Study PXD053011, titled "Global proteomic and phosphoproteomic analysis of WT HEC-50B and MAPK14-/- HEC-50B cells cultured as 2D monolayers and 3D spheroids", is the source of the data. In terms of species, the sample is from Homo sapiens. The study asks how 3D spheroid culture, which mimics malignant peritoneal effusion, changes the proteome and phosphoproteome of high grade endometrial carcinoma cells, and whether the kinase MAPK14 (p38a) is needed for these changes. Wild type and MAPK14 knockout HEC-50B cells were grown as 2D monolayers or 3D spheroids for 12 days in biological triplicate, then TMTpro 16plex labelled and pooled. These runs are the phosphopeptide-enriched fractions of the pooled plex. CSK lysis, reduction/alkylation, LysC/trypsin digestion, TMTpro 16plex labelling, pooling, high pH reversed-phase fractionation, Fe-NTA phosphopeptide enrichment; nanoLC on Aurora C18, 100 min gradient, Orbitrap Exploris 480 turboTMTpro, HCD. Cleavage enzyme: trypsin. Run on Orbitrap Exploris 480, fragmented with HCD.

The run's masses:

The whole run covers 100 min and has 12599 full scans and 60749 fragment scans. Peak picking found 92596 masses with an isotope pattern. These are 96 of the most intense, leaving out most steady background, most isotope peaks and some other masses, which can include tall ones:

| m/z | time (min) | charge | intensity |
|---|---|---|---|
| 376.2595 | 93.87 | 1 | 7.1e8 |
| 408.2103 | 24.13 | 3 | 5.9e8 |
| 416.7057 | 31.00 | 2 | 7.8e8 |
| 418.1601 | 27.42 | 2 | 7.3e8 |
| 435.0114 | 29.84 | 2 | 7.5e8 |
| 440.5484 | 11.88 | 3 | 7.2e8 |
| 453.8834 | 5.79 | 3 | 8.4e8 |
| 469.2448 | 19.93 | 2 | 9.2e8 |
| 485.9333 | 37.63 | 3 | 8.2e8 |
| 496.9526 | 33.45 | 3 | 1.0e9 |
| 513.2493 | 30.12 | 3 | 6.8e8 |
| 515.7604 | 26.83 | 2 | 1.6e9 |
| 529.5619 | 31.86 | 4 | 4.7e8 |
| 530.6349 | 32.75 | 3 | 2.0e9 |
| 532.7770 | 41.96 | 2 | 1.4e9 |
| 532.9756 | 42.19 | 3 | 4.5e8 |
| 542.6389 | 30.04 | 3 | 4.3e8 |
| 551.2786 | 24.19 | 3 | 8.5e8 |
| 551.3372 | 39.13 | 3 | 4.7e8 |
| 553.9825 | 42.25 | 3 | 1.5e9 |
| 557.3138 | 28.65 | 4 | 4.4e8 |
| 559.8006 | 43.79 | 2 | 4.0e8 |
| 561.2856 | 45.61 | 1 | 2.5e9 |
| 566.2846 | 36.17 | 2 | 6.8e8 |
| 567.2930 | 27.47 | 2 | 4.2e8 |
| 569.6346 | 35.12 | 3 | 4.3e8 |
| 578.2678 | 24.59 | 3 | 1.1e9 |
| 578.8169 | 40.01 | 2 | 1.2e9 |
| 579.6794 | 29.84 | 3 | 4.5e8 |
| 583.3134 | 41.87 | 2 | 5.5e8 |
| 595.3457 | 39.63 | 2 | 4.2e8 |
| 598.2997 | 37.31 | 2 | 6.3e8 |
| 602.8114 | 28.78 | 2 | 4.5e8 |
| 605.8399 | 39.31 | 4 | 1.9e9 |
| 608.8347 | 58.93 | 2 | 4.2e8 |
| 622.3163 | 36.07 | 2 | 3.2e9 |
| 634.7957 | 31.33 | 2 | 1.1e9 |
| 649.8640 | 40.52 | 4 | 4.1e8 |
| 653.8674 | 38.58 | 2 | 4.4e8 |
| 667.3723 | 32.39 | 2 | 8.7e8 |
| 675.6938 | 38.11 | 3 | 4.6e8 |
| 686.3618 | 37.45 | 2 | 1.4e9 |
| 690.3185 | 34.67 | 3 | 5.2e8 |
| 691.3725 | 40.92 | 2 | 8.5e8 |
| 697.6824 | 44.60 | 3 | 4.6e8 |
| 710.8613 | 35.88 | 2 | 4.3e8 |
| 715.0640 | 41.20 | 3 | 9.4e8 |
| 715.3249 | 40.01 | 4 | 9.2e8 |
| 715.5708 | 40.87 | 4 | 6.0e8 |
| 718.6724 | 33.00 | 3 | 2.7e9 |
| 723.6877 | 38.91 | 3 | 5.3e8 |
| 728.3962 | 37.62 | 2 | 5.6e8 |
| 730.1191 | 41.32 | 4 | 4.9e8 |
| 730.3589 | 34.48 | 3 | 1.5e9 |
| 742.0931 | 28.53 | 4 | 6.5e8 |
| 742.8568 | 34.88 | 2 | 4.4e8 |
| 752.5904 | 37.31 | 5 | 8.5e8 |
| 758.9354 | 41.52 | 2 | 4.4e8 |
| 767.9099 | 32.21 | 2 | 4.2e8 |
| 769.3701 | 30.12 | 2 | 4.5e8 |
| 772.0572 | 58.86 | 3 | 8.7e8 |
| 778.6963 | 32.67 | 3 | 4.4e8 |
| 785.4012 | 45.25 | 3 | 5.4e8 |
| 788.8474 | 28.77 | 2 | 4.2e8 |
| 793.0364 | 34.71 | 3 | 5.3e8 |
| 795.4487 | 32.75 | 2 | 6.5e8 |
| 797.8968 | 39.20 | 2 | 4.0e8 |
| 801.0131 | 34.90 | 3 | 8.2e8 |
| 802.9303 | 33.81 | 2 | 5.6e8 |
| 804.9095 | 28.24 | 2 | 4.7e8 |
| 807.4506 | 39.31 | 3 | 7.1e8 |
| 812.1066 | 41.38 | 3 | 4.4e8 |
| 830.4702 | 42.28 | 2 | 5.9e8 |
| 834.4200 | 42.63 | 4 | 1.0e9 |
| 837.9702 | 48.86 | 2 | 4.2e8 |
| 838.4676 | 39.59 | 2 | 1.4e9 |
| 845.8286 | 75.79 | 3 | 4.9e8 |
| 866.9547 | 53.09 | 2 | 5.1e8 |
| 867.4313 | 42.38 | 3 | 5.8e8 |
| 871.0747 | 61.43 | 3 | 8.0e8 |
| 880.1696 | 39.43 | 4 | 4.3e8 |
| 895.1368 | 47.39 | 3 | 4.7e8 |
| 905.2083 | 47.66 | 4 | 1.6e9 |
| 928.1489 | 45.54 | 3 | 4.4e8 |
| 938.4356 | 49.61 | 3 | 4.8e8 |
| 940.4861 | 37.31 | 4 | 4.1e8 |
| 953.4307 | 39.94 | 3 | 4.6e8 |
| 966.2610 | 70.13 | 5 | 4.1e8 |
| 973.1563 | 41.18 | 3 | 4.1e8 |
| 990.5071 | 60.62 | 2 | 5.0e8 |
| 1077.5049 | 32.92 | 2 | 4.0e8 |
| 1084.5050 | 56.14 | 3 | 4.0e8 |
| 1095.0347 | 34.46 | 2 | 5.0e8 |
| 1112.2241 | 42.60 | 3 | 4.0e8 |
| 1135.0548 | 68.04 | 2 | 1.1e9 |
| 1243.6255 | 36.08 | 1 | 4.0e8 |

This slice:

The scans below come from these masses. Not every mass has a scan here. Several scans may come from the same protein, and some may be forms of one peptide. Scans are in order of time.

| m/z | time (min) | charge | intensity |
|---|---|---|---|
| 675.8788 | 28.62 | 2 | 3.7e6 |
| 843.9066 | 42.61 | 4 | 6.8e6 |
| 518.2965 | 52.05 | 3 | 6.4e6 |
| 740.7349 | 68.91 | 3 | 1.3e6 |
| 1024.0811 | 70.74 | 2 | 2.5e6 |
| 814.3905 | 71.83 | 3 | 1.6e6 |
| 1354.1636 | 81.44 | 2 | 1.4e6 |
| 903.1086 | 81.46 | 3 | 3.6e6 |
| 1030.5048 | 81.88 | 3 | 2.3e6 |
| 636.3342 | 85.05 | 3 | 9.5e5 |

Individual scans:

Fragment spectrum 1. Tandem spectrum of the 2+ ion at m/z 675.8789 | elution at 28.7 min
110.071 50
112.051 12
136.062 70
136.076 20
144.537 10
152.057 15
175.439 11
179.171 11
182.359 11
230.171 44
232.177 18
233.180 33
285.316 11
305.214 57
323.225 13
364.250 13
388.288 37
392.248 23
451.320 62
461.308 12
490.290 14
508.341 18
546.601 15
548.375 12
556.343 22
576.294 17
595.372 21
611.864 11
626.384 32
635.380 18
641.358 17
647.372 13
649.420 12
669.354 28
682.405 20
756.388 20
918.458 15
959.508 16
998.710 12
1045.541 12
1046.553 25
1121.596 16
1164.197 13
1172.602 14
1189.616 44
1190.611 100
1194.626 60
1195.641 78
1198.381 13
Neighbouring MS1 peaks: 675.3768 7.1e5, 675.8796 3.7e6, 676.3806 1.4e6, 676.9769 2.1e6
Peak assignments:
- y1, 451.320
- y2, 508.341
- y3, 595.372
- y4, 682.405
- y7, 959.508
- b1, 392.248
- b4, 669.354
- b5, 756.388
- a1, 364.250
- a4, 641.358
- immonium Y, 136.076
- intact tag, 305.214
Assignment: [+304.2071]-SGGYSSGK[+304.2071] (confidence 99%)
Source protein: Protein disulfide-isomerase A6 (PDIA6, Q15084)

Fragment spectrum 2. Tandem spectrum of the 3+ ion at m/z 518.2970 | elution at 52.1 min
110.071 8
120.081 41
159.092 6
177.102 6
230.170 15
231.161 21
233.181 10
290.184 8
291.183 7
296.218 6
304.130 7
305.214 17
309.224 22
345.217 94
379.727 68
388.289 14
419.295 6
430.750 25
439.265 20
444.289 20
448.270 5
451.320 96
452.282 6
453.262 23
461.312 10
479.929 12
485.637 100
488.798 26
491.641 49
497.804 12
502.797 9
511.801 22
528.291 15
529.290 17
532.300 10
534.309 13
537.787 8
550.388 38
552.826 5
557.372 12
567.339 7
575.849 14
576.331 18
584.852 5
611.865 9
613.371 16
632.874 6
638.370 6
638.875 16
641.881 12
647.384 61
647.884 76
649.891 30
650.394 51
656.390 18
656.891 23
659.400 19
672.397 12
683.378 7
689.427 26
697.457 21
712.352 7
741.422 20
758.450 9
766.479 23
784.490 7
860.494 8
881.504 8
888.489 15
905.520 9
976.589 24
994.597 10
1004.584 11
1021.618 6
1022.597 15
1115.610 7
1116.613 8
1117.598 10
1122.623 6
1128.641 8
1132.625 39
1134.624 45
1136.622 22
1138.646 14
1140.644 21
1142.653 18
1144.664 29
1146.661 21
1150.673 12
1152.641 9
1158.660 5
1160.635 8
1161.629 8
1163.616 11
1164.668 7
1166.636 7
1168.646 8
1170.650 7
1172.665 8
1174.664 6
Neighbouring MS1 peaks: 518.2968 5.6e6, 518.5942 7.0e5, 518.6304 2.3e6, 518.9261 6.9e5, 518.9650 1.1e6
Peak assignments:
- y1, 451.320
- y2, 550.388
- y3, 697.457
- b1, 461.312
- b1++, 231.161
- b3, 689.427
- b3++, 345.217
- y4-H3PO4, 766.479
- y5-H3PO4, 881.504
- y6-H3PO4, 994.597
- b2-NH3, 557.372
- b3-NH3, 672.397
- b4-H3PO4, 758.450
- b4-H3PO4++, 379.727
- b5-H3PO4, 905.520
- b5-H3PO4++, 453.262
- b6-H3PO4, 1004.584
- b6-H3PO4++, 502.797
- p-H3PO4+++, 485.637
- immonium F, 120.081
- intact tag, 305.214
Assignment: [+304.2071]-RIDS[+79.9663]FVK[+304.2071] (confidence 99%)
Source protein: Inactive rhomboid protein 1 (RHBDF1, Q96CC6)

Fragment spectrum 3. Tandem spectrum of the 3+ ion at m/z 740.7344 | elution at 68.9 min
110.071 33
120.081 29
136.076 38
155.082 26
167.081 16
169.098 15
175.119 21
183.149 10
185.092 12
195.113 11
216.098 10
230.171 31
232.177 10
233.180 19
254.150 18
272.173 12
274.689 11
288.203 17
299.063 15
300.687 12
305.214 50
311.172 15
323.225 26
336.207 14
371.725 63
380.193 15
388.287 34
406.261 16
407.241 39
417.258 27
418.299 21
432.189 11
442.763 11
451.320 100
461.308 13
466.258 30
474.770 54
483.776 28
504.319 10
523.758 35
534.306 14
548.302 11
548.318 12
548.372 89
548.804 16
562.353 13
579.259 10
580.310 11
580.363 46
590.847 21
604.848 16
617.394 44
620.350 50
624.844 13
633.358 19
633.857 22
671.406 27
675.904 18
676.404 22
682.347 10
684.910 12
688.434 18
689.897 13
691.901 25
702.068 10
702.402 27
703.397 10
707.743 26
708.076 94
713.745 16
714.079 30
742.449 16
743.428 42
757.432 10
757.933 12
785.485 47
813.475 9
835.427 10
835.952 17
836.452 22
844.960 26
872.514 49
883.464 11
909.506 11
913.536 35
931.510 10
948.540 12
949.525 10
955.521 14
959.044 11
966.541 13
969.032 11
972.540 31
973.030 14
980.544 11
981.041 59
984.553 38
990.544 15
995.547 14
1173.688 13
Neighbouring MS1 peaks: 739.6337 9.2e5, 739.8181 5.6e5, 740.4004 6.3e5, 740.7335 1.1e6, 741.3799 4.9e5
Peak assignments:
- y1, 451.320
- y2, 580.363
- y3, 743.428
- y5, 913.536
- y7, 1173.688
- b5++, 523.758
- b8++, 682.347
- y2-H2O, 562.353
- b4-H3PO4++, 417.258
- b5-H3PO4, 948.540
- b5-H3PO4++, 474.770
- b6-H3PO4++, 548.302
- b7-H3PO4++, 604.848
- b8-H3PO4++, 633.358
- b9-H3PO4++, 689.897
- b11-H3PO4++, 835.952
- p-H3PO4+++, 707.743
- immonium F, 120.081
- immonium Y, 136.076
- intact tag, 305.214
- b6-H3PO4++ 13C, 548.804
- b8-H3PO4++ 13C, 633.857
- p-H3PO4+++ 13C, 708.076
- b11-H3PO4++ 13C, 836.452
Assignment: [+304.2071]-RRFS[+79.9663]DFLGLYEK[+304.2071] with an M+1 precursor (confidence 99%)
Source protein: Sorting nexin-1 (SNX1, Q13596)

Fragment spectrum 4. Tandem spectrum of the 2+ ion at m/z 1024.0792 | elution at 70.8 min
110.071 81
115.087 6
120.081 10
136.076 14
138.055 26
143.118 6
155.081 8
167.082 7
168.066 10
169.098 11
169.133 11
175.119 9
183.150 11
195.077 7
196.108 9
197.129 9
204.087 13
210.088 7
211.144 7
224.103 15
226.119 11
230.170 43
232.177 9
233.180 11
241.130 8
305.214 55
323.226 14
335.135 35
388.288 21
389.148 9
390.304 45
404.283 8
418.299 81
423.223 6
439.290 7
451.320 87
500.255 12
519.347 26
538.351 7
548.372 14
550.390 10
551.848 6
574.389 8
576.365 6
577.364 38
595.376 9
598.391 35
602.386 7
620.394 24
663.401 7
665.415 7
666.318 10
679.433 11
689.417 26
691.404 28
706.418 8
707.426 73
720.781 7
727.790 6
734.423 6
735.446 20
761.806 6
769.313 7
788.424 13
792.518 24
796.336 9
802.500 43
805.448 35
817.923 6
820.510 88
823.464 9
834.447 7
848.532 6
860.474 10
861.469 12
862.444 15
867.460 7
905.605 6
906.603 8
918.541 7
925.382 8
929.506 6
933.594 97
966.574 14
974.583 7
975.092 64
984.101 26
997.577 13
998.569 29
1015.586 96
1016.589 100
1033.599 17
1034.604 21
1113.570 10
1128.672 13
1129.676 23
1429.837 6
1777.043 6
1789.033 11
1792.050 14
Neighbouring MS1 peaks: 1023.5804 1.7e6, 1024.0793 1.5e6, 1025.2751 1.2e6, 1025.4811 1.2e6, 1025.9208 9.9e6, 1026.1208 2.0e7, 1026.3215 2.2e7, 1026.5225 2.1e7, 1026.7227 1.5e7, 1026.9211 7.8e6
Peak assignments:
- y1, 451.320
- y7, 1113.570
- b1, 418.299
- b2, 519.347
- b3, 620.394
- b4, 707.426
- b5, 820.510
- b6, 933.594
- y3-H3PO4, 577.364
- y4-H3PO4, 691.404
- y5-H3PO4, 805.448
- y6-H3PO4, 918.541
- y7-H3PO4, 1015.586
- y8-H3PO4, 1128.672
- y11-H3PO4, 1429.837
- b3-H2O, 602.386
- b4-H2O, 689.417
- b5-H2O, 802.500
- a1, 390.304
- a4, 679.433
- a5, 792.518
- a6, 905.605
- p-H3PO4++, 974.583
- internal LP-CO, 183.150
- internal LP, 211.144
- intact tag, 305.214
- a6 13C, 906.603
- p-H3PO4++ 13C, 975.092
- y7-H3PO4 13C, 1016.589
- y8-H3PO4 13C, 1129.676
Assignment: [+304.2071]-ITTSLLPINNGS[+79.9663]K[+304.2071] with an M+1 precursor (confidence 99%)
Source protein: Sorting nexin-1 (SNX1, Q13596)

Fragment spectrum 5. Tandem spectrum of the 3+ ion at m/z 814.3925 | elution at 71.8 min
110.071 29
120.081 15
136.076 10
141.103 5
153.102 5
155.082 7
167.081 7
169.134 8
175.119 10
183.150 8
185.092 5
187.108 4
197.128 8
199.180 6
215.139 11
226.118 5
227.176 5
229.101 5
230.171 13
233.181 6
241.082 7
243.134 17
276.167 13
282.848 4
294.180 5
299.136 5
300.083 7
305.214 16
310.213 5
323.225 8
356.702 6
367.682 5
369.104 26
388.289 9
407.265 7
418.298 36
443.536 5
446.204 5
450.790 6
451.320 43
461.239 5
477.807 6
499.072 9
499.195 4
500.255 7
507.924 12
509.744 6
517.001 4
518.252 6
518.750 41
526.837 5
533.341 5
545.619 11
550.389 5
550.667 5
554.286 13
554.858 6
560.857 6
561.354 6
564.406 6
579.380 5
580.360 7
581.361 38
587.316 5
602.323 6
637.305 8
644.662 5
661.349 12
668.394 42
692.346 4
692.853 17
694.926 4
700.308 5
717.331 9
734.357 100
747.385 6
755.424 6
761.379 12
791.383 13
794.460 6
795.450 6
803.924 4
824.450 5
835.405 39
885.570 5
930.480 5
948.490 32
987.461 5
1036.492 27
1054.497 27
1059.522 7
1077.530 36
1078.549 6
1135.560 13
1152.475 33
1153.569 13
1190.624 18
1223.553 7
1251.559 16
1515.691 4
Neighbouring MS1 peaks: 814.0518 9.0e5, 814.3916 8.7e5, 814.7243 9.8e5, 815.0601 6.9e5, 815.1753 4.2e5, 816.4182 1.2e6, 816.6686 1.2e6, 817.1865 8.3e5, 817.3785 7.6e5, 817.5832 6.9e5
Peak assignments:
- y1, 175.119
- y5, 637.305
- y6, 734.357
- y6++, 367.682
- y7, 835.405
- y8, 948.490
- y9, 1077.530
- y10, 1190.624
- b1, 418.298
- b2, 581.361
- b3, 668.394
- b4, 755.424
- b7, 1152.475
- y6-NH3, 717.331
- y8-H2O, 930.480
- y9-H2O, 1059.522
- b5-H3PO4, 824.450
- b7-H3PO4, 1054.497
- b8-H3PO4, 1153.569
- internal PS-H2O, 167.081
- internal PS, 185.092
- internal LT-H2O, 197.128
- internal LT, 215.139
- internal IE, 243.134
- internal PSN, 299.136
- internal PSNF, 446.204
- immonium F, 120.081
- immonium Y, 136.076
- intact tag, 305.214
Assignment: [+304.2071]-LYSSS[+79.9663]DDVIELTPSNFNR (confidence 95%)
Source protein: Protein disulfide-isomerase A6 (PDIA6, Q15084)

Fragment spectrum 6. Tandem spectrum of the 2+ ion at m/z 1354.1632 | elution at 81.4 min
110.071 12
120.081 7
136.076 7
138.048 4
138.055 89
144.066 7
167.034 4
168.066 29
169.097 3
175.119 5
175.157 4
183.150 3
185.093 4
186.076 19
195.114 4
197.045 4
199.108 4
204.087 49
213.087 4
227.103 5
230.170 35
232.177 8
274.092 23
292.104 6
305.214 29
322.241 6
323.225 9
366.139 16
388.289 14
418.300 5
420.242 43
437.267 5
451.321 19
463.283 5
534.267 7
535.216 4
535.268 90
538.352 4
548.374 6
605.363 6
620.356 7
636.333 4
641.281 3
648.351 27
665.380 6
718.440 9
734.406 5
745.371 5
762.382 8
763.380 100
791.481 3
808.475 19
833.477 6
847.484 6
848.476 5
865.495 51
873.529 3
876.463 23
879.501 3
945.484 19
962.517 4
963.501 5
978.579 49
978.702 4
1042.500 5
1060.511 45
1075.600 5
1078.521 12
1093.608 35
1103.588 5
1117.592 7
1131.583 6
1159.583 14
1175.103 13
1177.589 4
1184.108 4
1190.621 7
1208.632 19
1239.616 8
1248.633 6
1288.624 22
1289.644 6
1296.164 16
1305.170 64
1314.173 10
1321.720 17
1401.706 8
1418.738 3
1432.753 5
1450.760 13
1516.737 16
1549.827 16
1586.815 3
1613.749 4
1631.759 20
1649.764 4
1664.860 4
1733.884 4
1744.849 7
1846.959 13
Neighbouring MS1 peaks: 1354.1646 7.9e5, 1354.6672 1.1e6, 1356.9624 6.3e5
Peak assignments:
- y4, 808.475
- y5, 865.495
- y6, 978.579
- y7, 1093.608
- y8, 1208.632
- y9, 1321.720
- y10, 1450.760
- y11, 1549.827
- y12, 1664.860
- b1, 420.242
- b2, 535.268
- b3, 648.351
- b4, 763.380
- b5, 876.463
- y5-H2O, 847.484
- y5-NH3, 848.476
- y7-H2O, 1075.600
- y8-H2O, 1190.621
- y10-H2O, 1432.753
- y13-H3PO4, 1733.884
- y14-H3PO4, 1846.959
- y16-NH3++, 1078.521
- b4-H2O, 745.371
- b6-H3PO4, 945.484
- b7-H3PO4, 1060.511
- b8-H3PO4, 1159.583
- b10-H3PO4, 1401.706
- b11-H3PO4, 1516.737
- b12-H3PO4, 1631.759
- b13-H3PO4, 1744.849
- b15-H3PO4++, 1117.592
- b16-H3PO4++, 1175.103
- b17-H3PO4++, 1239.616
- a3, 620.356
- p-H3PO4++, 1305.170
- internal DLGK[+304.2071], 718.440
- internal GK[+304.2071]DE, 734.406
- intact tag, 305.214
Assignment: [+304.2071]-DDIDLS[+79.9663]DVELDDLGK[+304.2071]DEL (confidence 99%)
Source protein: Protein disulfide-isomerase A6 (PDIA6, Q15084)

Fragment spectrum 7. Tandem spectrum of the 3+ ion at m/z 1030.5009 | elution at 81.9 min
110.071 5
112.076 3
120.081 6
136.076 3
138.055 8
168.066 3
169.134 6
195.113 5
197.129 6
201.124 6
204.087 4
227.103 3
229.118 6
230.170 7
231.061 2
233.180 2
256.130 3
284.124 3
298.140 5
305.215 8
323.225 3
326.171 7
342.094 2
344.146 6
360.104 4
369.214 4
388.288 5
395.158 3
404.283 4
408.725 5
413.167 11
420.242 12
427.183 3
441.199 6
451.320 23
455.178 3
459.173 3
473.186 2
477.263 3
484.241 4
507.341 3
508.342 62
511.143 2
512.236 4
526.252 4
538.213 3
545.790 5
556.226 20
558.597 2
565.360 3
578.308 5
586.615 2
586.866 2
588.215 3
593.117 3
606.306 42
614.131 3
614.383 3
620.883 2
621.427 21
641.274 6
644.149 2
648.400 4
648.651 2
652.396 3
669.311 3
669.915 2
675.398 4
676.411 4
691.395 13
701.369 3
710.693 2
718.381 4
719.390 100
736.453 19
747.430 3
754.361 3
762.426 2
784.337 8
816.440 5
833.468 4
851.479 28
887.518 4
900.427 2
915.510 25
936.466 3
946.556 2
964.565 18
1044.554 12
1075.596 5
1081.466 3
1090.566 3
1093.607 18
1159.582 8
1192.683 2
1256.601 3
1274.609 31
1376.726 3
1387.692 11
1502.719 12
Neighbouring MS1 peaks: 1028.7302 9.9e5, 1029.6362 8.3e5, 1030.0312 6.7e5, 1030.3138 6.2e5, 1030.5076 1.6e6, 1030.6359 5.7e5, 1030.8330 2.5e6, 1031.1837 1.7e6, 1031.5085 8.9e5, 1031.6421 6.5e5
Peak assignments:
- y1, 451.320
- y2, 508.342
- y3, 621.427
- y4, 736.453
- y5, 851.479
- y6, 964.565
- y7, 1093.607
- y8, 1192.683
- b1, 420.242
- b2, 477.263
- b3, 606.306
- b4, 719.390
- b5, 816.440
- b6, 915.510
- b7, 1044.554
- b8, 1159.582
- b9, 1274.609
- b10, 1387.692
- b11, 1502.719
- y5-H2O, 833.468
- y6-H2O, 946.556
- y7-H2O, 1075.596
- y10-H3PO4, 1376.726
- b9-H2O, 1256.601
- a3, 578.308
- a4, 691.395
- a6, 887.518
- internal PV-CO, 169.134
- internal PV, 197.129
- internal VE-CO, 201.124
- internal VE, 229.118
- internal DD, 231.061
- internal PVE, 326.171
- internal EDD-H2O, 342.094
- internal VED, 344.146
- internal EDD, 360.104
- internal PVED, 441.199
- internal VEDD, 459.173
- internal EDDI, 473.186
- internal DLS[+79.9663]D, 511.143
- internal PVEDD, 556.226
- internal PVEDDI, 669.311
- intact tag, 305.215
Assignment: [+304.2071]-DGELPVEDDIDLS[+79.9663]DVELDDLGK[+304.2071] (confidence 99%)
Source protein: Protein disulfide-isomerase A6 (PDIA6, Q15084)

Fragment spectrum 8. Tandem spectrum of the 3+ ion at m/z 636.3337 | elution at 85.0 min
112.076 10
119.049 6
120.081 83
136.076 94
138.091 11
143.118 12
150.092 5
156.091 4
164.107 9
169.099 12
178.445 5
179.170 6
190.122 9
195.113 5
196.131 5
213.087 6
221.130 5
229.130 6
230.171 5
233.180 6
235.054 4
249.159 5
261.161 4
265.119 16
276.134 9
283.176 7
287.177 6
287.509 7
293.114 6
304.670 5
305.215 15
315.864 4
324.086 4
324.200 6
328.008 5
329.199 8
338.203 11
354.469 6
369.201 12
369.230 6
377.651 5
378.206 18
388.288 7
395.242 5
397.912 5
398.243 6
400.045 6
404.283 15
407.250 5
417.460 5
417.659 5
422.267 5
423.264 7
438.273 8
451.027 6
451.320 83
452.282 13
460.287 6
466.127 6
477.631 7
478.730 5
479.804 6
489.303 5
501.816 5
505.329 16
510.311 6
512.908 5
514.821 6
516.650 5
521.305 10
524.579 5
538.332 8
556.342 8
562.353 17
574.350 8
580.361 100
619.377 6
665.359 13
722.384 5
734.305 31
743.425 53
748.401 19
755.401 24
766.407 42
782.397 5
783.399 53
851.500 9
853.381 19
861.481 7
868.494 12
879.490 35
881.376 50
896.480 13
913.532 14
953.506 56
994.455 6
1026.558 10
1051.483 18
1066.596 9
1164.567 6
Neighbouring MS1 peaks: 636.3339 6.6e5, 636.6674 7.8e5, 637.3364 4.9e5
Peak assignments:
- y1, 451.320
- y2, 580.361
- y3, 743.425
- y5, 913.532
- b1, 452.282
- b3, 734.305
- b4, 881.376
- b5, 994.455
- b6, 1051.483
- b7, 1164.567
- y2-H2O, 562.353
- b2-H3PO4, 521.305
- b4-H3PO4, 783.399
- b5-H3PO4, 896.480
- b6-H3PO4, 953.506
- b7-H3PO4, 1066.596
- a4, 853.381
- internal FL, 261.161
- internal YE-CO, 265.119
- internal YE, 293.114
- immonium F, 120.081
- immonium Y, 136.076
- intact tag, 305.215
Assignment: [+304.2071]-FS[+79.9663]DFLGLYEK[+304.2071] (confidence 99%)
Source protein: Sorting nexin-1 (SNX1, Q13596)

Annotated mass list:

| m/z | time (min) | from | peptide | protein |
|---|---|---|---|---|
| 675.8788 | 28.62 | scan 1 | [+304.2071]-SGGYSSGK[+304.2071] | PDIA6 |
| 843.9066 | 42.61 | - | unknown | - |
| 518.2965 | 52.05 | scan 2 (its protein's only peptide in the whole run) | [+304.2071]-RIDS[+79.9663]FVK[+304.2071] | RHBDF1 (rests on one peptide) |
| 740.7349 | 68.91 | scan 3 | [+304.2071]-RRFS[+79.9663]DFLGLYEK[+304.2071] with an M+1 precursor | SNX1 |
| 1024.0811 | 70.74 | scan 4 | [+304.2071]-ITTSLLPINNGS[+79.9663]K[+304.2071] with an M+1 precursor | SNX1 |
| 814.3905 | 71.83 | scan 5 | [+304.2071]-LYSSS[+79.9663]DDVIELTPSNFNR | PDIA6 |
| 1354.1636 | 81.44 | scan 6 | [+304.2071]-DDIDLS[+79.9663]DVELDDLGK[+304.2071]DEL | PDIA6 |
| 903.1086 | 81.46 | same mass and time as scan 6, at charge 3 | [+304.2071]-DDIDLS[+79.9663]DVELDDLGK[+304.2071]DEL | PDIA6 |
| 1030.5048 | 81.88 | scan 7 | [+304.2071]-DGELPVEDDIDLS[+79.9663]DVELDDLGK[+304.2071] | PDIA6 |
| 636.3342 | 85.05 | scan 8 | [+304.2071]-FS[+79.9663]DFLGLYEK[+304.2071] | SNX1 |

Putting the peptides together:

- Scans 1, 5, 6 and 7: 4 peptides of Protein disulfide-isomerase A6 (PDIA6, Q15084). These scans cover residues 20-37, 143-150 and 416-440 of its 440 residues.
- Scans 3, 4 and 8: 3 peptides of Sorting nexin-1 (SNX1, Q13596). These scans cover residues 61-73 and 185-196 of its 522 residues.